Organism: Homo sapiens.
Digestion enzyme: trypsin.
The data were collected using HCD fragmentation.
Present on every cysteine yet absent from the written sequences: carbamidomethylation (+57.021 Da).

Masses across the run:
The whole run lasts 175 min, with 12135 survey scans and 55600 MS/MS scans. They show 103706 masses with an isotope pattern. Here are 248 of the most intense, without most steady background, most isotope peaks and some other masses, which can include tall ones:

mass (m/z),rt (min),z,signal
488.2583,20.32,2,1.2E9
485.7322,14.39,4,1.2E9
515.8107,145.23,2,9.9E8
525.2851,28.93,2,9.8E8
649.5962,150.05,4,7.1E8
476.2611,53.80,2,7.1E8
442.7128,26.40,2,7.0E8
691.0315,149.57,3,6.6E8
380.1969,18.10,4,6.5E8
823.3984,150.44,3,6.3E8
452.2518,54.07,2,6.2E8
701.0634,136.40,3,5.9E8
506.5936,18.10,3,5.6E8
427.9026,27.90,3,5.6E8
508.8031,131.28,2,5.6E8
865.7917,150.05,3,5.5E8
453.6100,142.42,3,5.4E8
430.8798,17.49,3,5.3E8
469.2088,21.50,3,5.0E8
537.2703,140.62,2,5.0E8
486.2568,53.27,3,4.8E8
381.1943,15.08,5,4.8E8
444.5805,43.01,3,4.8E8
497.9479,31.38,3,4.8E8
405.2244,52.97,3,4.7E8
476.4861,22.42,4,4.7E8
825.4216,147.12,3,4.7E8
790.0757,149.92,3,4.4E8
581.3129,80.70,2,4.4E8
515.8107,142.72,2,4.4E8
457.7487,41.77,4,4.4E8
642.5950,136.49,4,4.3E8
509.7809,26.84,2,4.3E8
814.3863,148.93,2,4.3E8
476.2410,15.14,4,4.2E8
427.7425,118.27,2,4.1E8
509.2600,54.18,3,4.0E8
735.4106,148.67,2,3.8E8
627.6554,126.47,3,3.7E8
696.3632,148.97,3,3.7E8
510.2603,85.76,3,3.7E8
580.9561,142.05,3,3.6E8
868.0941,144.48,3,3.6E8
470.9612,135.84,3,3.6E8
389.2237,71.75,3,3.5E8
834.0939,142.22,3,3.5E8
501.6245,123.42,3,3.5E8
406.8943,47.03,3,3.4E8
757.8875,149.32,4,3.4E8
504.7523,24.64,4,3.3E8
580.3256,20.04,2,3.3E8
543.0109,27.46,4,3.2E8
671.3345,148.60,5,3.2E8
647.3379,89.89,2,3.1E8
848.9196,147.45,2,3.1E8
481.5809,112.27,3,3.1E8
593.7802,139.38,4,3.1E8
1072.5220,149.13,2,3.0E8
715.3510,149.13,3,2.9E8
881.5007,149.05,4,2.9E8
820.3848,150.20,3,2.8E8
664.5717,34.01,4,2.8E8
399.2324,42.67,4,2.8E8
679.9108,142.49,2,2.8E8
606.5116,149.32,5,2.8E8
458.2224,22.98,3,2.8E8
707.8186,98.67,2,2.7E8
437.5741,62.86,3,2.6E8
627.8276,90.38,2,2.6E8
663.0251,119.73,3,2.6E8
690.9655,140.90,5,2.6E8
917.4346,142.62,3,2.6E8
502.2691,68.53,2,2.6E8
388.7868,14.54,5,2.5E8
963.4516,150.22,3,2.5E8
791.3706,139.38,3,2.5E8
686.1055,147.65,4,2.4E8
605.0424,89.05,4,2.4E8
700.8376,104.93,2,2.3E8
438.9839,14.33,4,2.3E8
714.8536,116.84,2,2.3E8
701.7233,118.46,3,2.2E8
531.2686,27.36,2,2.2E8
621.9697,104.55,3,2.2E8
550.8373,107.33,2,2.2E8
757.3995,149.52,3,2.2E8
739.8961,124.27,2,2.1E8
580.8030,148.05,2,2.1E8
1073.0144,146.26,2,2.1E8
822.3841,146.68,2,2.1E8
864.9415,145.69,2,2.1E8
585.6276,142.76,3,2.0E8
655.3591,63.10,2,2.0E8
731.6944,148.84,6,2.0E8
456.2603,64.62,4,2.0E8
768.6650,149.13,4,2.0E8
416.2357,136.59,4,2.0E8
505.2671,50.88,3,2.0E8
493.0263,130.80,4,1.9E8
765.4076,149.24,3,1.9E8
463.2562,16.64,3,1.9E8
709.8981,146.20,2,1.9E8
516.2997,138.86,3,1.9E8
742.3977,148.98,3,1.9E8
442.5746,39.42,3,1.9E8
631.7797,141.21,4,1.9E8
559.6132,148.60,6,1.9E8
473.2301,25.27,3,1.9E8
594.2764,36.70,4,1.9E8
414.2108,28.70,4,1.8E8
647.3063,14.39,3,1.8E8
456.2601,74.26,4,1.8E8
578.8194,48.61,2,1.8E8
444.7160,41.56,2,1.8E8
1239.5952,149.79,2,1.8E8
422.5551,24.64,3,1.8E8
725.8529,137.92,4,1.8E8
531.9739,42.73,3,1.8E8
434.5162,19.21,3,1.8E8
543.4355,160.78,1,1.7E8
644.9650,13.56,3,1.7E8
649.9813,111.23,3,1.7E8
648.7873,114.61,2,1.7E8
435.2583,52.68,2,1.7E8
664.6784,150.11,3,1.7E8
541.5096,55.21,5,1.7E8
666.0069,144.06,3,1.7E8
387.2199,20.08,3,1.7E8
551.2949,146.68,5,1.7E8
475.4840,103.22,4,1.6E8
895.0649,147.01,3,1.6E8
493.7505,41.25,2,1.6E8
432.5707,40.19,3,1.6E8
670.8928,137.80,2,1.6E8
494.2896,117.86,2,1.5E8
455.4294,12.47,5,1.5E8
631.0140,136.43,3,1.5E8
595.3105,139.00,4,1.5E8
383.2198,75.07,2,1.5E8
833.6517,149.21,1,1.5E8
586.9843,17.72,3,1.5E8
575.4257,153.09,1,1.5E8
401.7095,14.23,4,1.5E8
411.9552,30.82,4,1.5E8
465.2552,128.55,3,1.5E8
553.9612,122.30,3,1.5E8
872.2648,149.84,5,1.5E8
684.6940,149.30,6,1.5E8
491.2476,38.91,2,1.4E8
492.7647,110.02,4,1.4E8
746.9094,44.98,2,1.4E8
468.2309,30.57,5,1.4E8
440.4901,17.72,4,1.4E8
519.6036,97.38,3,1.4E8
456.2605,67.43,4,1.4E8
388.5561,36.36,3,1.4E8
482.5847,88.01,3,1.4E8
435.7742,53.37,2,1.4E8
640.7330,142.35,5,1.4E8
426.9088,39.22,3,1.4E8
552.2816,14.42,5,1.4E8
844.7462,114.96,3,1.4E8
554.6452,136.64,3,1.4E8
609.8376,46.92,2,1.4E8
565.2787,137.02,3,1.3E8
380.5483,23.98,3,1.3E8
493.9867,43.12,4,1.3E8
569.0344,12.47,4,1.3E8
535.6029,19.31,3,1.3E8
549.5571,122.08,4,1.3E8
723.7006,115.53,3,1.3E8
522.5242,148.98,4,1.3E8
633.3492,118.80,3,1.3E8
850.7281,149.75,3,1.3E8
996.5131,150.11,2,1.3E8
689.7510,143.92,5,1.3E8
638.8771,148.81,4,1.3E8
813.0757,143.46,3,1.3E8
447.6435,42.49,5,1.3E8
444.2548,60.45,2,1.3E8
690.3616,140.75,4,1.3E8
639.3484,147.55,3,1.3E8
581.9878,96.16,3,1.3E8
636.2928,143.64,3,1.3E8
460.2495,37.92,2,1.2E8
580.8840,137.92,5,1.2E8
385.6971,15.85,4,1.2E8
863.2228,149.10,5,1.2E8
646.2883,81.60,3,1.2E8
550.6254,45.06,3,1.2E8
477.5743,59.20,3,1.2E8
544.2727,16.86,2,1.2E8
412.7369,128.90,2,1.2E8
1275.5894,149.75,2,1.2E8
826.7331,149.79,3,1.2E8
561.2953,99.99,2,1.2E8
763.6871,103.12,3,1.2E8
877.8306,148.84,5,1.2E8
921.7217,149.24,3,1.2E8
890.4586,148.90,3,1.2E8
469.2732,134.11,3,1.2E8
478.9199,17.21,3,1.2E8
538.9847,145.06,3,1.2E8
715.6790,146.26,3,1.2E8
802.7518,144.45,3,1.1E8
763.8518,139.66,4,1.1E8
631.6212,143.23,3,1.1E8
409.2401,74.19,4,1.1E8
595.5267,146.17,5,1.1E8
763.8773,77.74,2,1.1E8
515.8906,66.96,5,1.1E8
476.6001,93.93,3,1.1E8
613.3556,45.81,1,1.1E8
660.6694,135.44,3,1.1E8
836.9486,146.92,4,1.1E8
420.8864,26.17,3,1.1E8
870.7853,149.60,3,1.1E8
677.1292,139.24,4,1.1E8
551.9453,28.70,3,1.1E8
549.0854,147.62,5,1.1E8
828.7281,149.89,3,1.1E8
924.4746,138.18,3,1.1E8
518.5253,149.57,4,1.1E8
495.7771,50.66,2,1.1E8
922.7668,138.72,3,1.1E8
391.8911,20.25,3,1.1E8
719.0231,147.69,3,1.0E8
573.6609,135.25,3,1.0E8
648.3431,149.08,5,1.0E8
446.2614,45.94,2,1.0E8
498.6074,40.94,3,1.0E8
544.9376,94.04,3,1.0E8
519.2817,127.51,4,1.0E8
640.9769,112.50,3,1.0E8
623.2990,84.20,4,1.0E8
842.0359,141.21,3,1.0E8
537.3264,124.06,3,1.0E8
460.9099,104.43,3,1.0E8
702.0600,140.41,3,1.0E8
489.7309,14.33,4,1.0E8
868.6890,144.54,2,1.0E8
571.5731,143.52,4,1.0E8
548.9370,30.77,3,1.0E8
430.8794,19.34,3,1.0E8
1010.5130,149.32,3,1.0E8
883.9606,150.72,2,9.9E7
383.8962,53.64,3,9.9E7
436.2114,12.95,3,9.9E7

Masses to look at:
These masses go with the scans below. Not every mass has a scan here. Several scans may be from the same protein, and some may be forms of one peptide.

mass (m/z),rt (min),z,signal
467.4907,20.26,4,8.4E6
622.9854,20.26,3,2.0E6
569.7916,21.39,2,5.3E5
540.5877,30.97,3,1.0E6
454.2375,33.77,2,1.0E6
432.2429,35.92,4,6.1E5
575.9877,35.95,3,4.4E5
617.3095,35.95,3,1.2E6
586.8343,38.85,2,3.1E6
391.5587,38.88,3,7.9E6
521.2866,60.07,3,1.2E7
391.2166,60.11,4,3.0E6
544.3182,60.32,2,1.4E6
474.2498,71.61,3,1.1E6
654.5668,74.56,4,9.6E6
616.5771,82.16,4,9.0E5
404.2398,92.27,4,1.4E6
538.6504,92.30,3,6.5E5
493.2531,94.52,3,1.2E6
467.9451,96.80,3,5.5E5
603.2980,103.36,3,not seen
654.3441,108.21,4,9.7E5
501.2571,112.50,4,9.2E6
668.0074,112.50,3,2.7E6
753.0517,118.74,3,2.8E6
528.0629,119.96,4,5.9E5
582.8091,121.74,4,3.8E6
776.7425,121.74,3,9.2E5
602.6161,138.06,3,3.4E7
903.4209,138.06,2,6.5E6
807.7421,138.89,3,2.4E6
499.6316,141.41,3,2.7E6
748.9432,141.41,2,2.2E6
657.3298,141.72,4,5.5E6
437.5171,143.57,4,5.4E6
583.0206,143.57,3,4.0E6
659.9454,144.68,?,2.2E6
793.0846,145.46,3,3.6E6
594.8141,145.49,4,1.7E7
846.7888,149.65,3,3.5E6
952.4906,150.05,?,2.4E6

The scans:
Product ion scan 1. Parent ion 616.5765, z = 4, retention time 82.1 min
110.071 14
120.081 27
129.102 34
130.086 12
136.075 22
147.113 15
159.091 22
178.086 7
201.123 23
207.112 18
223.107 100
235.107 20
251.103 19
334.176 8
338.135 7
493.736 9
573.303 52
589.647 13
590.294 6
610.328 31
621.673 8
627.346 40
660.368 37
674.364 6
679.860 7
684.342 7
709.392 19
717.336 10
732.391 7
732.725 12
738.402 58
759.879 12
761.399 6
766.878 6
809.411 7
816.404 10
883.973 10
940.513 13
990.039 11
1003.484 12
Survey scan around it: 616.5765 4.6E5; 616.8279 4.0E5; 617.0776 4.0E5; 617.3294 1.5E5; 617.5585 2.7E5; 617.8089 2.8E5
Likeliest peptide: SYSFVLTNRGNSAGGLQHRVTAK (0.90)
From: Receptor-type tyrosine-protein phosphatase delta (PTPRD, P23468)
Identified fragments: 110.071 (imm(H)); 120.081 (imm(F)); 129.102 (y1-H2O); 130.086 (y1-NH3); 136.075 (imm(Y)); 147.113 (y1); 201.123 (y2-NH3); 207.112 (internal SF-CO); 223.107 (a2); 235.107 (internal SF); 251.103 (b2); 334.176 (internal SFV); 338.135 (b3); 589.647 (y17^3); 627.346 (y18^3); 660.368 (y19^3); 709.392 (y20^3); 738.402 (y21^3); 883.973 (y17^2); 940.513 (y18^2)

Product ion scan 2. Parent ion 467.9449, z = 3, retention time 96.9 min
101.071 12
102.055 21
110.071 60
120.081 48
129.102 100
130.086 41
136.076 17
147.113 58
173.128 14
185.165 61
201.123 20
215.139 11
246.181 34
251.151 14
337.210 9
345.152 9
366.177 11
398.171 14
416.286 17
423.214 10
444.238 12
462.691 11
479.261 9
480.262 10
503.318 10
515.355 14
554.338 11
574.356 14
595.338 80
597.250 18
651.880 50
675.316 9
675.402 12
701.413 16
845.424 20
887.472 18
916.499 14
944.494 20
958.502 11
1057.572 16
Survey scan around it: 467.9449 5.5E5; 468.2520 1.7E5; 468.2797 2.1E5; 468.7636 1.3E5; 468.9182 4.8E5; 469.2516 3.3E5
Likeliest peptide: VIGRGAFGEVAVVK (0.99)
From: Serine/threonine-protein kinase MRCK beta (CDC42BPB, Q9Y5S2) (or a close relative)
Identified fragments: 102.055 (imm(E)); 120.081 (imm(F)); 129.102 (y1-H2O); 130.086 (y1-NH3); 147.113 (y1); 173.128 (y3^2); 185.165 (a2); 246.181 (y2); 416.286 (y4); 444.238 (b9^2); 480.262 (y10-NH3^2); 515.355 (y5); 554.338 (b6); 595.338 (y12^2); 651.880 (y13^2); 701.413 (b7); 887.472 (b9); 1057.572 (b11)

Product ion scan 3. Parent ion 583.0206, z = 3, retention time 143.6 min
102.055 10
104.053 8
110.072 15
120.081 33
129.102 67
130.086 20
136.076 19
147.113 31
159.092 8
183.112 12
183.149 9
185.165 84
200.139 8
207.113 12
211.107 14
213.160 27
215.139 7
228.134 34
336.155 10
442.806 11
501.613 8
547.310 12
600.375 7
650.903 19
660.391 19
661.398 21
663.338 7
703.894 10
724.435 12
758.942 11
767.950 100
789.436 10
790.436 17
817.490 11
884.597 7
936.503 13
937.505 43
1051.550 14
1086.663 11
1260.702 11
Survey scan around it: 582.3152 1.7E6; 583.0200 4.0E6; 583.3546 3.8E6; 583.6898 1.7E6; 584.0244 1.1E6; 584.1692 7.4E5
Likeliest peptide: LVSFTLSDLRAVGLKK (0.99)
From: E3 ubiquitin-protein ligase HECW2 (HECW2, Q9P2P5)
Identified fragments: 120.081 (imm(F)); 129.102 (y1-H2O); 130.086 (y1-NH3); 147.113 (y1); 185.165 (a2); 213.160 (b2); 215.139 (internal TL); 228.134 (internal AVG); 336.155 (internal SFT); 442.806 (y8^2); 600.375 (y11^2); 650.903 (y12^2); 661.398 (b6); 724.435 (y13^2); 758.942 (y14-H2O^2); 767.950 (y14^2); 817.490 (y15^2); 884.597 (y8); 1086.663 (y10)

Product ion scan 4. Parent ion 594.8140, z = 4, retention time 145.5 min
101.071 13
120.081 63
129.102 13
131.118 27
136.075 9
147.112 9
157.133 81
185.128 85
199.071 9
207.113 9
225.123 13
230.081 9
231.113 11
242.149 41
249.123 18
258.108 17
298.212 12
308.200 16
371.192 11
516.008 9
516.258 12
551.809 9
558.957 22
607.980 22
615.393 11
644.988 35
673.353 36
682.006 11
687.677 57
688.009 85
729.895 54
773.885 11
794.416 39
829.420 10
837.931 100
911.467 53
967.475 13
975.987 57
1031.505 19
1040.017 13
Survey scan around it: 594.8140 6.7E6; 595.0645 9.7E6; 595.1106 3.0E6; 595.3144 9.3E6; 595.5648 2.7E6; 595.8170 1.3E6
Likeliest peptide: LALQEFSELNERMAELRAQK (0.99)
From: Serine/threonine-protein kinase MRCK beta (CDC42BPB, Q9Y5S2)
Identified fragments: 101.071 (imm(Q)); 120.081 (imm(F)); 129.102 (y1-H2O); 147.112 (y1); 157.133 (a2); 185.128 (b2); 242.149 (internal LQ); 258.108 (internal QE); 298.212 (b3); 308.200 (y5^2); 371.192 (internal LQE); 551.809 (y9^2); 558.957 (y14^3); 607.980 (y15^3); 615.393 (y5); 673.353 (y11^2); 729.895 (y12^2); 794.416 (y13^2); 829.420 (y14-NH3^2); 837.931 (y14^2); 911.467 (y15^2); 967.475 (y16-NH3^2); 975.987 (y16^2); 1031.505 (y17-NH3^2); 1040.017 (y17^2)

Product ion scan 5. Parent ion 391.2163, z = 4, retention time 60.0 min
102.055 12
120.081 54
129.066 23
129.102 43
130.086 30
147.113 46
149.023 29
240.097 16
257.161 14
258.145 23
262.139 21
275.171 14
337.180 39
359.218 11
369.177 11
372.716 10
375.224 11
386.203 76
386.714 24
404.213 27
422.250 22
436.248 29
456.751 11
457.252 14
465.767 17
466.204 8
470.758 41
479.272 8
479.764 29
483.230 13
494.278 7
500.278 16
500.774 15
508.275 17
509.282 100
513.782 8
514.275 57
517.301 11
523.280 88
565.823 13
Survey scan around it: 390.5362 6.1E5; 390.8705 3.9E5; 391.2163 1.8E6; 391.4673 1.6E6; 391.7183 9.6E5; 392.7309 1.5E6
Likeliest peptide: RSSWRVVSSIEQK (0.99)
From: 14-3-3 protein zeta/delta (YWHAZ, P63104)
Identified fragments: 102.055 (imm(E)); 129.102 (y1-H2O); 130.086 (y1-NH3); 147.113 (y1); 257.161 (y2-H2O); 258.145 (b6^3); 275.171 (y2); 337.180 (b5^2); 386.203 (y3-H2O); 386.714 (b6^2); 404.213 (y3); 436.248 (b7^2); 470.758 (b8-H2O^2); 479.764 (b8^2); 514.275 (b9-H2O^2); 517.301 (y4); 523.280 (b9^2)

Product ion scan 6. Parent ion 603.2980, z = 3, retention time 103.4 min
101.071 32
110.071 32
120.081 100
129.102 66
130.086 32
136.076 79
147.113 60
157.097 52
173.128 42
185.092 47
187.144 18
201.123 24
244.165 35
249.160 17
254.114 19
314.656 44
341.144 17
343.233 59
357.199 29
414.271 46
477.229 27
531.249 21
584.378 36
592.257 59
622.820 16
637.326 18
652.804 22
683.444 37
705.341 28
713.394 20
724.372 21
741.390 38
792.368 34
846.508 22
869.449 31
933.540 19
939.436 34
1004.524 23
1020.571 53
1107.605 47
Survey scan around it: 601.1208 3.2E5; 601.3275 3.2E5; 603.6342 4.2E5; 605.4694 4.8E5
Likeliest peptide: ASRESPLQFSLN(deam)GGSEK (0.99)
From: Rap guanine nucleotide exchange factor 6 (RAPGEF6, Q8TEU7)
Identified fragments: 101.071 (imm(Q)); 120.081 (imm(F)); 129.102 (y1-H2O); 130.086 (y1-NH3); 147.113 (y1); 314.656 (b6^2); 477.229 (y5); 531.249 (b5); 592.257 (y6); 705.341 (y7); 713.394 (a7); 741.390 (b7); 792.368 (y8); 869.449 (b8); 939.436 (y9)

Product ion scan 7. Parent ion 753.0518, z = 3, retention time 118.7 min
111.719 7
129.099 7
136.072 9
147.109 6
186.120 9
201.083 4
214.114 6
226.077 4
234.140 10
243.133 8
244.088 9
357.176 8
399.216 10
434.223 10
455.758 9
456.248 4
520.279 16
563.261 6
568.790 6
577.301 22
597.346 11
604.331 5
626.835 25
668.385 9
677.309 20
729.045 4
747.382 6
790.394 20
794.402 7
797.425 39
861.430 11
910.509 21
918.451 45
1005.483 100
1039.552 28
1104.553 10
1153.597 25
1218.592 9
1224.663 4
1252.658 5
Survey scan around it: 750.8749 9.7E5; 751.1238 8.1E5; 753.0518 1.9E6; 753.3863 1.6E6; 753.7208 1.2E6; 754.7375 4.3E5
Likeliest peptide: LQRAQAELENVSGALNEAESK (0.99)
From: Myosin-14 (MYH14, Q7Z406)
Identified fragments: 243.133 (internal EL); 357.176 (internal LEN); 399.216 (b7^2); 434.223 (y4); 455.758 (b8^2); 456.248 (internal LENV); 520.279 (b9^2); 563.261 (y5); 568.790 (b10-NH3^2); 577.301 (b10^2); 597.346 (b5); 626.835 (b11^2); 668.385 (b6); 677.309 (y6); 747.382 (p-NH3^3); 790.394 (y7); 797.425 (b7); 861.430 (y8); 910.509 (b8); 918.451 (y9); 1005.483 (y10); 1039.552 (b9); 1104.553 (y11); 1153.597 (b10); 1218.592 (y12); 1224.663 (a11); 1252.658 (b11)

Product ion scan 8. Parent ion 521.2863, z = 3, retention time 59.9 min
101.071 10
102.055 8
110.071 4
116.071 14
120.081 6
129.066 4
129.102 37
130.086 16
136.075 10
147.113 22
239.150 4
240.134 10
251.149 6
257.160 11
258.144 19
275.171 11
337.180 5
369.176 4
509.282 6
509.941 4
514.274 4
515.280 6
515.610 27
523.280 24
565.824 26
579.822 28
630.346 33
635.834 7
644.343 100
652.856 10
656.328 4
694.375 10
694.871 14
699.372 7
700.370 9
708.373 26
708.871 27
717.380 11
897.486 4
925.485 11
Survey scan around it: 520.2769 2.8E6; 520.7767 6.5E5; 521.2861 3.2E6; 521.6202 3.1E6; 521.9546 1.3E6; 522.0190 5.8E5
Same neutral mass as scan 5, in a different charge state and at about the same time. Shared peaks include that scan's b5^2, b9^2, y1 and y2.
Likeliest peptide: RSSWRVVSSIEQK (0.90)
From: 14-3-3 protein zeta/delta (YWHAZ, P63104)
Identified fragments: 101.071 (imm(Q)); 102.055 (imm(E)); 129.102 (y1-H2O); 130.086 (y1-NH3); 147.113 (y1); 257.160 (y2-H2O); 258.144 (y2-NH3); 275.171 (y2); 337.180 (b5^2); 514.274 (b9-H2O^2); 515.280 (p-H2O^3); 515.610 (p-NH3^3); 523.280 (b9^2); 579.822 (b10^2); 635.834 (b11-NH3^2); 644.343 (b11^2); 656.328 (b5-NH3); 694.375 (y12-H2O^2); 694.871 (y12-H2O^2 13C); 699.372 (b12-H2O^2); 708.373 (b12^2); 708.871 (b12^2 13C)

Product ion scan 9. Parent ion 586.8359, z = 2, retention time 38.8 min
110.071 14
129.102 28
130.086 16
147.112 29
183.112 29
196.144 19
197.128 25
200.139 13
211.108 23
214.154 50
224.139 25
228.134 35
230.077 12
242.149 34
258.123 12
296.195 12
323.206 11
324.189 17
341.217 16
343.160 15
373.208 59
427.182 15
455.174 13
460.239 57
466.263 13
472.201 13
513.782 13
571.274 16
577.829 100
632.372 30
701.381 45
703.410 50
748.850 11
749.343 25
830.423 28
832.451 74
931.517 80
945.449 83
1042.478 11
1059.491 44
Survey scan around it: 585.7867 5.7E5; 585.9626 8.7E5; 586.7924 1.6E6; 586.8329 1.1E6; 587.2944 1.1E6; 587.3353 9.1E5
Likeliest peptide: QLVEASERLK (0.99)
From: Serine/threonine-protein kinase MRCK beta (CDC42BPB, Q9Y5S2)
Identified fragments: 129.102 (y1-H2O); 130.086 (y1-NH3); 147.112 (y1); 214.154 (a2); 224.139 (b2-H2O); 242.149 (b2); 323.206 (b3-H2O); 324.189 (b3-NH3); 341.217 (b3); 466.263 (y8^2); 513.782 (b9^2); 577.829 (p-H2O^2); 632.372 (y5); 703.410 (y6); 832.451 (y7); 931.517 (y8)
Further peaks fit a co-eluting peptide: LNDELQSPEK [z=2] - 228.134 (b2); 343.160 (b3); 373.208 (y3); 460.239 (y4); 472.201 (b4); 701.381 (y6); 830.423 (y7); 945.449 (y8); 1059.491 (y9)

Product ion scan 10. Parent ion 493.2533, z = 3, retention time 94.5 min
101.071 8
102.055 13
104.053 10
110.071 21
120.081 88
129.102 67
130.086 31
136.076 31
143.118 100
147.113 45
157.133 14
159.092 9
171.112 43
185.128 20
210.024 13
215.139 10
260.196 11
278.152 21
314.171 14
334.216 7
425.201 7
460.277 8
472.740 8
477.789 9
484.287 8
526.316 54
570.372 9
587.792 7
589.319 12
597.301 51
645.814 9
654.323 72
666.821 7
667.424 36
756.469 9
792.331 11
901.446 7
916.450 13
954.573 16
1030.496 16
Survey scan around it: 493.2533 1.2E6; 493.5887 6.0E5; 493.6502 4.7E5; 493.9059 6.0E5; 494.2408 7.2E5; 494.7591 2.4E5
Likeliest peptide: AVNPSRGIFEEMK (0.90)
From: Disintegrin and metalloproteinase domain-containing protein 23 (ADAM23, O75077)
Identified fragments: 102.055 (imm(E)); 104.053 (imm(M)); 120.081 (imm(F)); 129.102 (y1-H2O); 130.086 (y1-NH3); 143.118 (a2); 147.113 (y1); 171.112 (b2); 278.152 (y2); 597.301 (y10^2); 645.814 (y11-NH3^2); 654.323 (y11^2)

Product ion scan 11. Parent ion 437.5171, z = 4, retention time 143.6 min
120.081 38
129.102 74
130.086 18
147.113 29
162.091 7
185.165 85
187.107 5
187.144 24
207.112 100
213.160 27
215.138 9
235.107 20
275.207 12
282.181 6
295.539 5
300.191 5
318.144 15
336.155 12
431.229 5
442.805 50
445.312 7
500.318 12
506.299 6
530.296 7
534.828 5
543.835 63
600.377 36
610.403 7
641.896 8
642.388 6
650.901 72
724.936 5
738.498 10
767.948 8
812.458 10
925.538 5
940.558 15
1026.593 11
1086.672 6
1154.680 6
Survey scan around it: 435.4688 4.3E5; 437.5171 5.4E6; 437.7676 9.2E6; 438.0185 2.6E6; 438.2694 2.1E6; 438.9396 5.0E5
Same neutral mass as scan 3, in a different charge state and at about the same time. Shared peaks include that scan's b2, y1, y8^2, y11^2, y12^2 and y14^2.
Likeliest peptide: LVSFTLSDLRAVGLKK (0.99)
From: E3 ubiquitin-protein ligase HECW2 (HECW2, Q9P2P5)
Identified fragments: 120.081 (imm(F)); 129.102 (y1-H2O); 130.086 (y1-NH3); 147.113 (y1); 185.165 (a2); 187.107 (internal VS); 187.144 (internal TL-CO); 207.112 (internal SF-CO); 213.160 (b2); 215.138 (internal TL); 235.107 (internal SF); 275.207 (y2); 282.181 (b3-H2O); 295.539 (y8^3); 300.191 (b3); 318.144 (internal SFT-H2O); 336.155 (internal SFT); 442.805 (y8^2); 445.312 (y4); 500.318 (y9^2); 530.296 (b5-H2O); 534.828 (y10-H2O^2); 543.835 (y10^2); 600.377 (y11^2); 641.896 (y12-H2O^2); 642.388 (y12-NH3^2); 650.901 (y12^2); 767.948 (y14^2)

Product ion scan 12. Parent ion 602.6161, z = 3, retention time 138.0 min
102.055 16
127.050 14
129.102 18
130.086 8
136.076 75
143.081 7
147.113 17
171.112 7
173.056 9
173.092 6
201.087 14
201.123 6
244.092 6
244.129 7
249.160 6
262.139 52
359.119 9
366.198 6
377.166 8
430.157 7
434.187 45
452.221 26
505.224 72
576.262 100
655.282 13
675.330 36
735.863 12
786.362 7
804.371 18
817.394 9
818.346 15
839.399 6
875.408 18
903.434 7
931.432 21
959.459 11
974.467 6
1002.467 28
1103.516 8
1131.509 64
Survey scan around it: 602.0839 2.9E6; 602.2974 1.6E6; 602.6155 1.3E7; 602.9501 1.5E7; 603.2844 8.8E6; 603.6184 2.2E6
Likeliest peptide: GDYYRYLAEVAAGDDK (0.99)
From: 14-3-3 protein zeta/delta (YWHAZ, P63104)
Identified fragments: 102.055 (imm(E)); 129.102 (y1-H2O); 130.086 (y1-NH3); 136.076 (imm(Y)); 143.081 (internal AA); 147.113 (y1); 171.112 (internal VA); 173.056 (b2); 173.092 (internal AE-CO); 201.087 (internal AE); 244.092 (internal AGD); 244.129 (y2-H2O); 262.139 (y2); 359.119 (internal AGDD); 377.166 (y3); 434.187 (y4); 505.224 (y5); 576.262 (y6); 655.282 (b5); 675.330 (y7); 735.863 (y13^2); 786.362 (y8-H2O); 804.371 (y8); 817.394 (y14^2); 818.346 (b6); 875.408 (y9); 903.434 (a7); 931.432 (b7); 974.467 (a8); 1002.467 (b8); 1103.516 (a9); 1131.509 (b9)

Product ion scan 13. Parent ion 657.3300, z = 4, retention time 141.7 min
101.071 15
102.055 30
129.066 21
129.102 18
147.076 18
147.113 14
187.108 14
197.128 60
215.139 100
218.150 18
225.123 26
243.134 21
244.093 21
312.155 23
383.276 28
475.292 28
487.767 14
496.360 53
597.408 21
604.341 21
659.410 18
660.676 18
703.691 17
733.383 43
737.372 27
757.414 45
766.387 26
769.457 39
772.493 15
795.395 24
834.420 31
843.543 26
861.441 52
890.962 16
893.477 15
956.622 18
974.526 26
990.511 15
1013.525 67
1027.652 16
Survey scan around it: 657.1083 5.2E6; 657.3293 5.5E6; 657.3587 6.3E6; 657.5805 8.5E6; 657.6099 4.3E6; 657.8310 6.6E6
Likeliest peptide: ELSSTEAQLHDAQELLQEETRAK (0.99)
From: Myosin-14 (MYH14, Q7Z406)
Identified fragments: 101.071 (imm(Q)); 102.055 (a1); 129.102 (y1-H2O); 147.113 (y1); 215.139 (a2); 218.150 (y2); 225.123 (b2-H2O); 243.134 (b2); 312.155 (b3-H2O); 487.767 (y8^2); 604.341 (y5); 660.676 (y17^3); 703.691 (y18^3); 733.383 (y6); 737.372 (y19^3); 766.387 (y20^3); 795.395 (y21^3); 834.420 (y14^2); 861.441 (y7); 890.962 (y15^2); 974.526 (y8); 990.511 (y17^2)
Further peaks fit a co-eluting peptide: RIIITGDEDVDQDQALALAIKEAK [z=4] - 383.276 (b3); 496.360 (b4); 597.408 (b5); 659.410 (y6); 769.457 (b7); 772.493 (y7); 1013.525 (b9); 1027.652 (y10)

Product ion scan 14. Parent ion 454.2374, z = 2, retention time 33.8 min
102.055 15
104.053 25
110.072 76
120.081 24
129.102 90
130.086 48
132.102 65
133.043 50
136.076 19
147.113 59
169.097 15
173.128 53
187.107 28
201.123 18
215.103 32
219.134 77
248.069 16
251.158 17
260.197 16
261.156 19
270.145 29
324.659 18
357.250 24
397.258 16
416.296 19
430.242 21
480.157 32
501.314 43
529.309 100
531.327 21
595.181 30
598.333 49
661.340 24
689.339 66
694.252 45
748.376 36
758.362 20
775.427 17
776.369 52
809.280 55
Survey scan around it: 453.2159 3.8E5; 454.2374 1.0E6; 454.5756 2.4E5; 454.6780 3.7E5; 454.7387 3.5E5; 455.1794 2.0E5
Likeliest peptide: VRSSVCSL (0.99)
From: Laforin (EPM2A, O95278)
Identified fragments: 132.102 (y1); 133.043 (imm(C(cam))); 201.123 (y2-H2O); 219.134 (y2); 430.242 (b4); 501.314 (a5); 529.309 (b5); 661.340 (a6); 689.339 (b6); 748.376 (a7); 758.362 (b7-H2O); 776.369 (b7)

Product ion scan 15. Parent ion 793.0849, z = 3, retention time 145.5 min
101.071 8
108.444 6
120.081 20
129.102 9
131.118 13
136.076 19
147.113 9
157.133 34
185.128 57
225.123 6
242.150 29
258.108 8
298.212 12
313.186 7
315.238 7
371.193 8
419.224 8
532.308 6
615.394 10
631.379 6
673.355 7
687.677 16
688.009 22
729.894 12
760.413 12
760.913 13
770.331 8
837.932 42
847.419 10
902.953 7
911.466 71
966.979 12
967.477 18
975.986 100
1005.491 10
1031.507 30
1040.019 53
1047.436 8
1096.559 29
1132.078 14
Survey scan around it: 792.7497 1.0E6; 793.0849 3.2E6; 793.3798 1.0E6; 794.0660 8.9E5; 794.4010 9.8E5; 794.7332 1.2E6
Likeliest peptide: LALQEFSELNERMAELRAQK at M+1 (0.99)
From: Serine/threonine-protein kinase MRCK beta (CDC42BPB, Q9Y5S2)
Identified fragments: 101.071 (imm(Q)); 120.081 (imm(F)); 129.102 (y1-H2O); 147.113 (y1); 157.133 (a2); 185.128 (b2); 242.150 (internal LQ); 258.108 (internal QE); 298.212 (b3); 313.186 (internal ALQ); 371.193 (internal LQE); 615.394 (y5); 673.355 (y11^2); 729.894 (y12^2); 837.932 (y14^2); 902.953 (y15-NH3^2); 911.466 (y15^2); 966.979 (y16-H2O^2); 967.477 (y16-NH3^2); 975.986 (y16^2); 1031.507 (y17-NH3^2); 1040.019 (y17^2); 1096.559 (y18^2); 1132.078 (y19^2)

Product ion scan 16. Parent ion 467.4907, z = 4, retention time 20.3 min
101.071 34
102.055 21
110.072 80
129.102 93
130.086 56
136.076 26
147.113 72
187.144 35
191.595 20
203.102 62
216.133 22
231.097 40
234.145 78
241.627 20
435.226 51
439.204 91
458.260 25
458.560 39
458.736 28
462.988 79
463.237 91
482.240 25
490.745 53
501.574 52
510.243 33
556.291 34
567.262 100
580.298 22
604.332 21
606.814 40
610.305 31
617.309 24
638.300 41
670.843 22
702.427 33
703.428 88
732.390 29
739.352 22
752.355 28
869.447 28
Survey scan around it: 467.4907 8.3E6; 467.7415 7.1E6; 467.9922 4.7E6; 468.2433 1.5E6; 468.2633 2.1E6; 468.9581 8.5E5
Likeliest peptide: QGGRGAGATLEHQQEISK (0.99)
From: Serine/threonine-protein kinase MRCK beta (CDC42BPB, Q9Y5S2)
Identified fragments: 101.071 (a1); 102.055 (imm(E)); 110.072 (imm(H)); 129.102 (y1-H2O); 130.086 (y1-NH3); 147.113 (y1); 191.595 (b4-NH3^2); 216.133 (y2-H2O); 234.145 (y2); 439.204 (b5-NH3); 458.260 (y4-H2O); 462.988 (p-H2O^4); 463.237 (p-NH3^4); 490.745 (b11-H2O^2); 510.243 (b6-NH3); 556.291 (y9^2); 567.262 (b7-NH3); 580.298 (y17^3); 604.332 (y5); 606.814 (y10^2); 638.300 (b8-NH3); 670.843 (y12^2); 732.390 (y6); 739.352 (b9-NH3); 752.355 (b15-NH3^2)

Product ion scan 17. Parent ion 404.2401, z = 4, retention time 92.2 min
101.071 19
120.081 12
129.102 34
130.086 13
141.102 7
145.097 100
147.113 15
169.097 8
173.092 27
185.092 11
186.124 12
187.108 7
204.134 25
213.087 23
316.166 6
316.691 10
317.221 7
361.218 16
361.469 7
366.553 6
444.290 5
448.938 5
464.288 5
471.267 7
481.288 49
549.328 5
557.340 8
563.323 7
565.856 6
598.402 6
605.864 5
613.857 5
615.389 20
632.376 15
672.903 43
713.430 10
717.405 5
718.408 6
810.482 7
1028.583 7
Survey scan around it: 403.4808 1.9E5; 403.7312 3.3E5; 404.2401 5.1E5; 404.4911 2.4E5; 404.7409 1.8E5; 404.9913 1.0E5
Likeliest peptide: TAPDVLRTKPAFIGK (0.99)
From: Receptor-type tyrosine-protein phosphatase delta (PTPRD, P23468)
Identified fragments: 120.081 (imm(F)); 129.102 (y1-H2O); 130.086 (y1-NH3); 141.102 (internal AP-CO); 145.097 (a2); 147.113 (y1); 169.097 (internal AP); 173.092 (b2); 185.092 (internal PD-CO); 186.124 (y2-H2O); 187.108 (y2-NH3); 204.134 (y2); 213.087 (internal PD); 316.166 (internal PAF); 316.691 (y6^2); 317.221 (y3); 361.218 (y13^4); 361.469 (y13^4 13C); 448.938 (y12^3); 464.288 (y4); 481.288 (y13^3); 557.340 (y10-NH3^2); 565.856 (y10^2); 615.389 (y11^2); 632.376 (y6); 672.903 (y12^2)

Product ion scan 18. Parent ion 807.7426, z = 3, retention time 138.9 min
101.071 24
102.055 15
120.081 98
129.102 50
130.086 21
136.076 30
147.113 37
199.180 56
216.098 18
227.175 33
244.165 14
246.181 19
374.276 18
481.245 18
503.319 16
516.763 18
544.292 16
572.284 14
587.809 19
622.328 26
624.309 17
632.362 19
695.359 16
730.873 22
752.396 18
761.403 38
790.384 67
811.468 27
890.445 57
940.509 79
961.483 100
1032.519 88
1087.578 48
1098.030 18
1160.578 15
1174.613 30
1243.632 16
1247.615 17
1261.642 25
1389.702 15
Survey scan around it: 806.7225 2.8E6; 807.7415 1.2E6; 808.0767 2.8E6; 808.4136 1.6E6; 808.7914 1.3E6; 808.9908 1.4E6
Likeliest peptide: LLEDRLAEFSSQAAEEEEKVK (0.99)
From: Myosin-14 (MYH14, Q7Z406)
Identified fragments: 101.071 (imm(Q)); 102.055 (imm(E)); 120.081 (imm(F)); 129.102 (y1-H2O); 130.086 (y1-NH3); 147.113 (y1); 199.180 (a2); 216.098 (internal SQ); 227.175 (b2); 246.181 (y2); 374.276 (y3); 481.245 (y8^2); 503.319 (y4); 516.763 (y9^2); 544.292 (b9^2); 572.284 (y10-NH3^2); 587.809 (b10^2); 624.309 (y11^2); 632.362 (y5); 695.359 (b12^2); 730.873 (b13^2); 761.403 (y6); 811.468 (b7); 890.445 (y7); 940.509 (b8); 961.483 (y8); 1032.519 (y9); 1087.578 (b9); 1098.030 (y19^2); 1160.578 (y10); 1174.613 (b10); 1243.632 (b11-H2O); 1247.615 (y11); 1261.642 (b11); 1389.702 (b12)

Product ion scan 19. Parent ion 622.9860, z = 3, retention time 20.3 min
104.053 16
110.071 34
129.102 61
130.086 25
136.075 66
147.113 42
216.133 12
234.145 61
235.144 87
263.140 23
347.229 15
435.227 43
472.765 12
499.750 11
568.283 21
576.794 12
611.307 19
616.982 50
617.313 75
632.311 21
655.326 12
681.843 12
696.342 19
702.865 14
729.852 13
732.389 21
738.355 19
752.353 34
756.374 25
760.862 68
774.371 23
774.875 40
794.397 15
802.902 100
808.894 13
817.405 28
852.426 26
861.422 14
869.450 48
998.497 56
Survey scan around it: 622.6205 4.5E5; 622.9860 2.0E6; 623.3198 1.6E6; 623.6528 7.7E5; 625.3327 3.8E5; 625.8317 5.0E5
The same neutral mass as scan 16, at another charge and at about the same time. Recurring here: that scan's y1, y2 and y6.
Likeliest peptide: QGGRGAGATLEHQQEISK (0.99)
From: Serine/threonine-protein kinase MRCK beta (CDC42BPB, Q9Y5S2)
Identified fragments: 110.071 (imm(H)); 129.102 (y1-H2O); 130.086 (y1-NH3); 147.113 (y1); 216.133 (y2-H2O); 234.145 (y2); 347.229 (y3); 499.750 (b11^2); 568.283 (b12^2); 616.982 (p-H2O^3); 617.313 (p-NH3^3); 632.311 (b13^2); 655.326 (b8); 696.342 (b14^2); 732.389 (y6); 752.353 (b15-NH3^2); 756.374 (b9); 760.862 (b15^2); 808.894 (b16-NH3^2); 817.405 (b16^2); 852.426 (b10-NH3); 869.450 (b10); 998.497 (b11)

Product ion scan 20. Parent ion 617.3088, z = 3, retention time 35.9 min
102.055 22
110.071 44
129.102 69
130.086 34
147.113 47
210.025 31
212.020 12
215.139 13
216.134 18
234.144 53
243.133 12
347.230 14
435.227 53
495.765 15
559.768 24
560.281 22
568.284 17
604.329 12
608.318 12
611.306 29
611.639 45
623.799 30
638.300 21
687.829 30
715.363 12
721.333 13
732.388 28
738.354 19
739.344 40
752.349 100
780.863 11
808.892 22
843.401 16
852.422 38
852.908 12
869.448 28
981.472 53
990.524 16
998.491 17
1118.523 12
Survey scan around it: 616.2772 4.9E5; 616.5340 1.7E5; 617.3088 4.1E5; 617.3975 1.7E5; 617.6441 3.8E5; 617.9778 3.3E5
Relative to scan 16, this peptide measures about 17.03 Da lighter. Shared peaks include scan 16's y1, y2, y5 and y6.
Likeliest peptide: (pyro)-QGGRGAGATLEHQQEISK (0.99)
From: Serine/threonine-protein kinase MRCK beta (CDC42BPB, Q9Y5S2)
Identified fragments: 102.055 (imm(E)); 110.071 (imm(H)); 129.102 (y1-H2O); 130.086 (y1-NH3); 147.113 (y1); 215.139 (internal TL); 216.134 (y2-H2O); 234.144 (y2); 243.133 (internal LE); 347.230 (y3); 435.227 (y7^2); 559.768 (b12^2); 604.329 (y5); 611.306 (p-H2O^3); 611.639 (p-NH3^3); 623.799 (b13^2); 638.300 (b8); 687.829 (b14^2); 715.363 (y6-NH3); 721.333 (b9-H2O); 732.388 (y6); 739.344 (b9); 752.349 (b15^2); 808.892 (b16^2); 843.401 (b17-H2O^2); 869.448 (y7); 981.472 (b11); 998.491 (y8); 1118.523 (b12)

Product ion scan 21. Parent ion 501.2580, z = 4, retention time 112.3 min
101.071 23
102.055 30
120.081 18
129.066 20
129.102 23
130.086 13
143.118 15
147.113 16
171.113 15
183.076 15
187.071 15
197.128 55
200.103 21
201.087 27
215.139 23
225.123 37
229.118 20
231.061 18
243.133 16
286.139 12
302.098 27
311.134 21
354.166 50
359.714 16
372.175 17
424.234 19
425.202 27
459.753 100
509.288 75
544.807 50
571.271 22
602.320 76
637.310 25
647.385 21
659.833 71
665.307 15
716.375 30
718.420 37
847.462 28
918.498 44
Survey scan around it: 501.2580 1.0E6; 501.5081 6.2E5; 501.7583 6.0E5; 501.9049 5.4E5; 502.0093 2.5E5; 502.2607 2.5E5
Likeliest peptide: ELEAQLDDAVAEASKERK (0.99)
From: Serine/threonine-protein kinase MRCK beta (CDC42BPB, Q9Y5S2)
Identified fragments: 101.071 (imm(Q)); 102.055 (a1); 129.102 (y1-H2O); 130.086 (y1-NH3); 143.118 (internal AV-CO); 147.113 (y1); 171.113 (internal AV); 183.076 (internal EA-H2O); 187.071 (internal DA); 200.103 (internal AQ); 201.087 (internal EA); 215.139 (a2); 225.123 (b2-H2O); 229.118 (internal LD); 231.061 (internal DD); 243.133 (b2); 286.139 (internal DAV); 302.098 (internal DDA); 354.166 (b3-H2O); 359.714 (y6^2); 372.175 (b3); 424.234 (y7^2); 425.202 (b4-H2O); 459.753 (y8^2); 509.288 (y9^2); 544.807 (y10^2); 571.271 (b5); 602.320 (y11^2); 647.385 (y5); 659.833 (y12^2); 716.375 (y13^2); 718.420 (y6); 847.462 (y7); 918.498 (y8)

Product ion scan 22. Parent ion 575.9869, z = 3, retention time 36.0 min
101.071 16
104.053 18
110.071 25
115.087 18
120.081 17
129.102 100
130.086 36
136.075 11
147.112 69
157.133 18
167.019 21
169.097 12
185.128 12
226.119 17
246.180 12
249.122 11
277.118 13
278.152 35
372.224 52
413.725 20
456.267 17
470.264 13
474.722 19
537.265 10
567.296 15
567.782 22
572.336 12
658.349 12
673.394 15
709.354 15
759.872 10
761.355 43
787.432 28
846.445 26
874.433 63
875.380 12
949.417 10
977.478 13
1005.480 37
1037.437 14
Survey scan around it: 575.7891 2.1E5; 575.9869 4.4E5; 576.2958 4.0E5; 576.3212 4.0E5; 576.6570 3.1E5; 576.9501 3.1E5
Likeliest peptide: KGQTKDPALNTSLPQK (0.90)
From: Rap guanine nucleotide exchange factor 6 (RAPGEF6, Q8TEU7)
Identified fragments: 101.071 (imm(Q)); 129.102 (y1-H2O); 130.086 (y1-NH3); 147.112 (y1); 169.097 (b2-NH3); 372.224 (y3); 413.725 (b8^2); 470.264 (b9^2); 572.336 (y5); 658.349 (b6); 673.394 (y6); 787.432 (y7)

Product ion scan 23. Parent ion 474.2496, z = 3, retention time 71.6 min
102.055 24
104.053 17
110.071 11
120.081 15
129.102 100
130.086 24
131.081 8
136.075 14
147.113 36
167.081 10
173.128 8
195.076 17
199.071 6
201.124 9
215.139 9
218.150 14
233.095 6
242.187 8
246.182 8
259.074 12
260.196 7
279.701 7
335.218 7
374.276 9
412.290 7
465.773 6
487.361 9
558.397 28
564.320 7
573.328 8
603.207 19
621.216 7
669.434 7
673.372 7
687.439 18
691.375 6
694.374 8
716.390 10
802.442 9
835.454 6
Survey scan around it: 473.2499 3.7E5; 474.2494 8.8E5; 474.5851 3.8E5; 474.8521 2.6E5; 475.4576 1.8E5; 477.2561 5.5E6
Likeliest peptide: QM(ox)ESELEALKVK (0.99)
From: Serine/threonine-protein kinase MRCK beta (CDC42BPB, Q9Y5S2)
Identified fragments: 102.055 (imm(E)); 104.053 (imm(M)); 129.102 (y1-H2O); 130.086 (y1-NH3); 147.113 (y1); 242.187 (internal LK); 246.182 (y2); 259.074 (b2-NH3); 279.701 (y5^2); 335.218 (y6-H2O^2); 374.276 (y3); 412.290 (internal ALKV); 487.361 (y4); 558.397 (y5); 564.320 (y10-H2O^2); 573.328 (y10^2); 603.207 (b5-H2O); 621.216 (b5); 669.434 (y6-H2O); 687.439 (y6)

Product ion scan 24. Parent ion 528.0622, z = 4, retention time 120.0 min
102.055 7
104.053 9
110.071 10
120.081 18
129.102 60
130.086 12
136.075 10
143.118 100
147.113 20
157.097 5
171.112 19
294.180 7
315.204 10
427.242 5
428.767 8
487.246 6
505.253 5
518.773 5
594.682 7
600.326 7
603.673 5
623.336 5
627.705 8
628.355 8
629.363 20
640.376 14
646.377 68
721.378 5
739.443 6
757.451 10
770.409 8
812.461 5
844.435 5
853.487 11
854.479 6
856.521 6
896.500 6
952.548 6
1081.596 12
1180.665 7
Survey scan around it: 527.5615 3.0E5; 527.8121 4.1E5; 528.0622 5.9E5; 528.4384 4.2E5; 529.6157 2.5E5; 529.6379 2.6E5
Likeliest peptide: GIGVARILENVEVKGEKPAK at M+2 (0.90)
From: Peptidyl-prolyl cis-trans isomerase D (PPID, Q08752)
Identified fragments: 102.055 (imm(E)); 129.102 (y1-H2O); 130.086 (y1-NH3); 143.118 (a2); 147.113 (y1); 157.097 (internal GV); 171.112 (b2); 315.204 (y3); 428.767 (y8^2); 629.363 (y6); 646.377 (y18^3); 739.443 (y7-H2O); 757.451 (y7); 856.521 (y8); 1180.665 (y11-H2O)

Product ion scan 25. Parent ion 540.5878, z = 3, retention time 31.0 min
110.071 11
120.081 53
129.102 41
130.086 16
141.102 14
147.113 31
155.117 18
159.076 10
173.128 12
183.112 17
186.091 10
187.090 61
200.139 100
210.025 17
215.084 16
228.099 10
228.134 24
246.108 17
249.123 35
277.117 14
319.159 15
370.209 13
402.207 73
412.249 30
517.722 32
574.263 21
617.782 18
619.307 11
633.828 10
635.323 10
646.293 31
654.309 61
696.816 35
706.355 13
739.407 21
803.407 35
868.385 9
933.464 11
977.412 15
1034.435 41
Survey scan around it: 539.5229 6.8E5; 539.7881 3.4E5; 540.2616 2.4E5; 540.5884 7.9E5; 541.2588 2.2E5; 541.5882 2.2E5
Likeliest peptide: NLTGSLGGGEDKGDGDK (0.99)
From: Complexin-3 (CPLX3, Q8WVH0)
Identified fragments: 129.102 (y1-H2O); 130.086 (y1-NH3); 147.113 (y1); 200.139 (a2); 228.134 (b2); 246.108 (y5^2); 319.159 (y3); 517.722 (y11^2); 574.263 (y12^2); 617.782 (y13^2); 619.307 (y6); 646.293 (y14^2); 696.816 (y15^2); 977.412 (y10); 1034.435 (y11)

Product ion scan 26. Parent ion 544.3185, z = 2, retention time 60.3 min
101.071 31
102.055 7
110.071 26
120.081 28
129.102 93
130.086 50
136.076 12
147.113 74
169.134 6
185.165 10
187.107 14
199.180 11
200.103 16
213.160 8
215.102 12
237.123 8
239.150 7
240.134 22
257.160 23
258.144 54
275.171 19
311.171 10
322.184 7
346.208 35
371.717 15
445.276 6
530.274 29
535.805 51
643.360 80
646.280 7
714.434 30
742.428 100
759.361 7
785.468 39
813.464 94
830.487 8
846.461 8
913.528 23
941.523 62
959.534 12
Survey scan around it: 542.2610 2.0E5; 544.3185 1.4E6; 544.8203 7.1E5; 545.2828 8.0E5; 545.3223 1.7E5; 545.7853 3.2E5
Likeliest peptide: RMLELVAQK (0.99)
From: UBX domain-containing protein 1 (UBXN1, Q04323)
Identified fragments: 101.071 (imm(Q)); 102.055 (imm(E)); 129.102 (y1-H2O); 130.086 (y1-NH3); 147.113 (y1); 185.165 (internal LV-CO); 200.103 (internal AQ); 213.160 (internal LV); 257.160 (y2-H2O); 258.144 (y2-NH3); 275.171 (y2); 322.184 (b5^2); 346.208 (y3); 371.717 (b6^2); 445.276 (y4); 530.274 (b4); 535.805 (p-NH3^2); 643.360 (b5); 714.434 (a6); 742.428 (b6); 785.468 (a7); 813.464 (b7); 913.528 (a8); 941.523 (b8)

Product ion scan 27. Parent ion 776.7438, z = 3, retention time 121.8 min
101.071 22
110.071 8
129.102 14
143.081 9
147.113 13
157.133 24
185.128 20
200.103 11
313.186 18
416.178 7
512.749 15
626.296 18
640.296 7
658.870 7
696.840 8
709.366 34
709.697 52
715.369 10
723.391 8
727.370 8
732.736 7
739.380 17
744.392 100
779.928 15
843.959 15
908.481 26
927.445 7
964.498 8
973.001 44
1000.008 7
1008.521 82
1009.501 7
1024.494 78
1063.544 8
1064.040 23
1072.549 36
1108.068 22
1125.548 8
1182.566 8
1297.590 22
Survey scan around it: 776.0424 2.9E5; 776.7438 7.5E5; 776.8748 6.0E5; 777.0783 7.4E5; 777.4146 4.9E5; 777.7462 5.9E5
Likeliest peptide: LAQAEEQLEQETRERILSGK (0.99)
From: Myosin-14 (MYH14, Q7Z406)
Identified fragments: 101.071 (imm(Q)); 129.102 (y1-H2O); 147.113 (y1); 157.133 (a2); 185.128 (b2); 200.103 (internal AQ); 313.186 (b3); 658.870 (y11^2); 715.369 (y18^3); 723.391 (y12^2); 779.928 (y13^2); 843.959 (y14^2); 908.481 (y15^2); 973.001 (y16^2); 1000.008 (y17-NH3^2); 1008.521 (y17^2); 1063.544 (y18-H2O^2); 1064.040 (y18-NH3^2); 1072.549 (y18^2); 1108.068 (y19^2)
Further peaks fit a co-eluting peptide: AALDGTPGMIGYGMAK [z=2] - 143.081 (b2); 626.296 (y6); 739.380 (y7); 927.445 (y9); 1024.494 (y10); 1125.548 (y11); 1182.566 (y12); 1297.590 (y13)

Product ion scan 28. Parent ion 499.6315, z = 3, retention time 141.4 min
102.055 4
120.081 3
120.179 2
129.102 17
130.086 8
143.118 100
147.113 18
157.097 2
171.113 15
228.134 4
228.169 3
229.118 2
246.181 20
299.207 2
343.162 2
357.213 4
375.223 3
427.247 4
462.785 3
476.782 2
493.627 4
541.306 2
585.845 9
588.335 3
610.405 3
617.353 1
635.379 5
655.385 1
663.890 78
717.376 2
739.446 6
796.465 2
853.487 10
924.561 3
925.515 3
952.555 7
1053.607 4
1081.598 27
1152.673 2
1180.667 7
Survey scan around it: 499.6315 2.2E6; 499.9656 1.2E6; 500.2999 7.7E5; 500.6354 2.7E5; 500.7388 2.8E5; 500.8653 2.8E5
Likeliest peptide: GIGVARILENVEVK (0.99)
From: Peptidyl-prolyl cis-trans isomerase D (PPID, Q08752)
Identified fragments: 102.055 (imm(E)); 129.102 (y1-H2O); 130.086 (y1-NH3); 143.118 (a2); 147.113 (y1); 157.097 (internal GV); 171.113 (b2); 228.134 (b3); 228.169 (y2-H2O); 229.118 (internal VE); 246.181 (y2); 343.162 (internal ENV); 357.213 (y3-H2O); 375.223 (y3); 493.627 (p-H2O^3); 585.845 (y10^2); 588.335 (y5); 617.353 (b12-H2O^2); 635.379 (y11^2); 663.890 (y12^2); 717.376 (y6); 1152.673 (y10-H2O)

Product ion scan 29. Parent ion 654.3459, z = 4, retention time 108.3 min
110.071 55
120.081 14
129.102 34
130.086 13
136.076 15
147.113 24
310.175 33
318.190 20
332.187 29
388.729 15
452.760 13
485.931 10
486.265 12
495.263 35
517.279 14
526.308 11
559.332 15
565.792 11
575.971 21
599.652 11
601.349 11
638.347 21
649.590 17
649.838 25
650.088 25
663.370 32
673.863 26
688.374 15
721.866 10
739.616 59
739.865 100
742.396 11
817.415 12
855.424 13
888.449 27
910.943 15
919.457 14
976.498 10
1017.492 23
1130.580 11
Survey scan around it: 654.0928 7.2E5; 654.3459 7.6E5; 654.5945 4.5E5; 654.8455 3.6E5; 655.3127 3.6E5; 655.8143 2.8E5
Likeliest peptide: RLQQHIQELEAHLEAEEGARQK at M+1 (0.99)
From: Myosin-14 (MYH14, Q7Z406)
Identified fragments: 110.071 (imm(H)); 129.102 (y1-H2O); 130.086 (y1-NH3); 147.113 (y1); 332.187 (b5^2); 388.729 (b6^2); 452.760 (b7^2); 495.263 (b12^3); 517.279 (b8^2); 526.308 (b4); 559.332 (y5); 565.792 (y10^2); 575.971 (b14^3); 599.652 (b15^3); 638.347 (b10^2); 649.590 (p-H2O^4); 649.838 (p-NH3^4); 650.088 (p-NH3^4 13C); 663.370 (b5); 673.863 (b11^2); 688.374 (y6); 742.396 (b12^2); 817.415 (y7); 855.424 (y15^2); 888.449 (y8); 910.943 (y16-NH3^2); 919.457 (y16^2); 1017.492 (y9); 1130.580 (y10)

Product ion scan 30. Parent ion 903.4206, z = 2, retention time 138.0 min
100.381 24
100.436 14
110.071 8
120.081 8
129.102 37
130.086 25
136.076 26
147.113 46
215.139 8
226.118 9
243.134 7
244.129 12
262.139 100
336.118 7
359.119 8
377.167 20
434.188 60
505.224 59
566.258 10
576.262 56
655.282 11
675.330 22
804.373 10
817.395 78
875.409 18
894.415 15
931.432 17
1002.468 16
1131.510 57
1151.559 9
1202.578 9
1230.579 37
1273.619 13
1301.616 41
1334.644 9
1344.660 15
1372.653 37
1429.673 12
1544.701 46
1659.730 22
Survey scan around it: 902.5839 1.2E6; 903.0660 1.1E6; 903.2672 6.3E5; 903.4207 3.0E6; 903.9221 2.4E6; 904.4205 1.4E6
The same neutral mass as scan 12, at another charge and at about the same time. Shared peaks include scan 12's y3, y4, y5, y6, y7, y8, y9 and y14^2.
Likeliest peptide: GDYYRYLAEVAAGDDK (0.99)
From: 14-3-3 protein zeta/delta (YWHAZ, P63104)
Identified fragments: 129.102 (y1-H2O); 130.086 (y1-NH3); 136.076 (imm(Y)); 147.113 (y1); 244.129 (y2-H2O); 262.139 (y2); 336.118 (b3); 359.119 (internal AGDD); 377.167 (y3); 434.188 (y4); 505.224 (y5); 566.258 (b9^2); 576.262 (y6); 655.282 (b5); 675.330 (y7); 804.373 (y8); 817.395 (y14^2); 875.409 (y9); 894.415 (p-H2O^2); 931.432 (b7); 1002.468 (b8); 1131.510 (b9); 1151.559 (y11); 1202.578 (a10); 1230.579 (b10); 1273.619 (a11); 1301.616 (b11); 1344.660 (a12); 1372.653 (b12); 1429.673 (b13); 1544.701 (b14); 1659.730 (b15)

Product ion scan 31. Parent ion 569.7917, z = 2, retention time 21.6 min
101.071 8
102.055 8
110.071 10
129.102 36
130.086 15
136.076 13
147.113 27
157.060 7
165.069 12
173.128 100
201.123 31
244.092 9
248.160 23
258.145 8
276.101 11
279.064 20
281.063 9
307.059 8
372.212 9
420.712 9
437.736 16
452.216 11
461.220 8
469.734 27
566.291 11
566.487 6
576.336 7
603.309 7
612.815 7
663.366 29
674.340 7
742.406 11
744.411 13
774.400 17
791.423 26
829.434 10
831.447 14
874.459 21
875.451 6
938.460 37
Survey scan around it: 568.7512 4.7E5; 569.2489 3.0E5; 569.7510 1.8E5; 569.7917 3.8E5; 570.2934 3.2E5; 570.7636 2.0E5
Likeliest peptide: SIM(ox)QSNTLTK (0.99)
From: Serine/threonine-protein kinase MRCK beta (CDC42BPB, Q9Y5S2)
Identified fragments: 101.071 (imm(Q)); 129.102 (y1-H2O); 130.086 (y1-NH3); 147.113 (y1); 173.128 (a2); 201.123 (b2); 248.160 (y2); 276.101 (internal M(ox)Q); 437.736 (y8-CH4SO^2); 461.220 (y8-NH3^2); 469.734 (y8^2); 576.336 (y5); 663.366 (y6); 774.400 (y7-NH3); 791.423 (y7); 874.459 (y8-CH4SO); 938.460 (y8)

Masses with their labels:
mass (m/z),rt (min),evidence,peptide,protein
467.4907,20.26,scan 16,QGGRGAGATLEHQQEISK,CDC42BPB
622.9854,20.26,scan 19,QGGRGAGATLEHQQEISK,CDC42BPB
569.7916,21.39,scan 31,SIM(ox)QSNTLTK,CDC42BPB
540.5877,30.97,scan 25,NLTGSLGGGEDKGDGDK,CPLX3
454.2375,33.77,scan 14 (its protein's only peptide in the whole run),VRSSVCSL,EPM2A (rests on one peptide)
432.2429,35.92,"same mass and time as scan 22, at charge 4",KGQTKDPALNTSLPQK,RAPGEF6
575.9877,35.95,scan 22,KGQTKDPALNTSLPQK,RAPGEF6
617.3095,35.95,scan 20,(pyro)-QGGRGAGATLEHQQEISK,CDC42BPB
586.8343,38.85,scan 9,QLVEASERLK,CDC42BPB
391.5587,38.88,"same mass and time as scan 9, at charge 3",QLVEASERLK,CDC42BPB
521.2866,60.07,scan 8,RSSWRVVSSIEQK,YWHAZ
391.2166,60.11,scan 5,RSSWRVVSSIEQK,YWHAZ
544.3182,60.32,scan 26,RMLELVAQK,UBXN1
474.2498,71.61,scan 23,QM(ox)ESELEALKVK,CDC42BPB
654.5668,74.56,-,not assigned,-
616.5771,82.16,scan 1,SYSFVLTNRGNSAGGLQHRVTAK,PTPRD
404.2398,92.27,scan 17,TAPDVLRTKPAFIGK,PTPRD
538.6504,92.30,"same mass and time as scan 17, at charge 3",TAPDVLRTKPAFIGK,PTPRD
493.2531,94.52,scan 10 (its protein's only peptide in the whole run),AVNPSRGIFEEMK,ADAM23 (rests on one peptide)
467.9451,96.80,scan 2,VIGRGAFGEVAVVK,CDC42BPB (or a close relative)
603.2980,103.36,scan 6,ASRESPLQFSLN(deam)GGSEK,RAPGEF6
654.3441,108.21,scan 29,RLQQHIQELEAHLEAEEGARQK at M+1,MYH14
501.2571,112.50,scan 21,ELEAQLDDAVAEASKERK,CDC42BPB
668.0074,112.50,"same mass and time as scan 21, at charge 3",ELEAQLDDAVAEASKERK,CDC42BPB
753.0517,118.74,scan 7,LQRAQAELENVSGALNEAESK,MYH14
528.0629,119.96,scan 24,GIGVARILENVEVKGEKPAK at M+2,PPID
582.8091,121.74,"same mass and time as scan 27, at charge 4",LAQAEEQLEQETRERILSGK,MYH14
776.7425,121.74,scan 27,LAQAEEQLEQETRERILSGK,MYH14
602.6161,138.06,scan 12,GDYYRYLAEVAAGDDK,YWHAZ
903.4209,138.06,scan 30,GDYYRYLAEVAAGDDK,YWHAZ
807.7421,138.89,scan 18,LLEDRLAEFSSQAAEEEEKVK,MYH14
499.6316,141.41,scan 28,GIGVARILENVEVK,PPID
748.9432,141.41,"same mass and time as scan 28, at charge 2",GIGVARILENVEVK,PPID
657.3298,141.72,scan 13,ELSSTEAQLHDAQELLQEETRAK,MYH14
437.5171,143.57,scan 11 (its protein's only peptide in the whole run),LVSFTLSDLRAVGLKK,HECW2 (rests on one peptide)
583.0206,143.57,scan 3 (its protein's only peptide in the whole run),LVSFTLSDLRAVGLKK,HECW2 (rests on one peptide)
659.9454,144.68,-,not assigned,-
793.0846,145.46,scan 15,LALQEFSELNERMAELRAQK at M+1,CDC42BPB
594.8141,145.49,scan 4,LALQEFSELNERMAELRAQK,CDC42BPB
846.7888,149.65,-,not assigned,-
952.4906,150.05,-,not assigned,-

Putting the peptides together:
- Scans 1 and 17: 2 peptides of Receptor-type tyrosine-protein phosphatase delta (PTPRD, P23468). These scans cover residues 1080-1117 of its 1912 residues.
- Scans 2, 4, 9, 15, 16, 19, 20, 21, 23 and 31: 7 peptides of Serine/threonine-protein kinase MRCK beta (CDC42BPB, Q9Y5S2). These scans cover residues 81-94, 417-426, 548-557, 572-591, 628-645 and 656-685 of its 1711 residues. 1 of the peptides could also come from a close relative.
- Scans 5, 8, 12 and 30: 2 peptides of 14-3-3 protein zeta/delta (YWHAZ, P63104). These scans cover residues 56-68 and 123-138 of its 245 residues.
- Scans 6 and 22: 2 peptides of Rap guanine nucleotide exchange factor 6 (RAPGEF6, Q8TEU7). These scans cover residues 536-552 and 1195-1210 of its 1601 residues.
- Scans 7, 13, 18, 27 and 29: 5 peptides of Myosin-14 (MYH14, Q7Z406). These scans cover residues 964-985, 1020-1040, 1299-1319, 1326-1348 and 1840-1859 of its 1995 residues.
- Scans 24 and 28: 2 peptides of Peptidyl-prolyl cis-trans isomerase D (PPID, Q08752). These scans cover residues 155-174 of its 370 residues.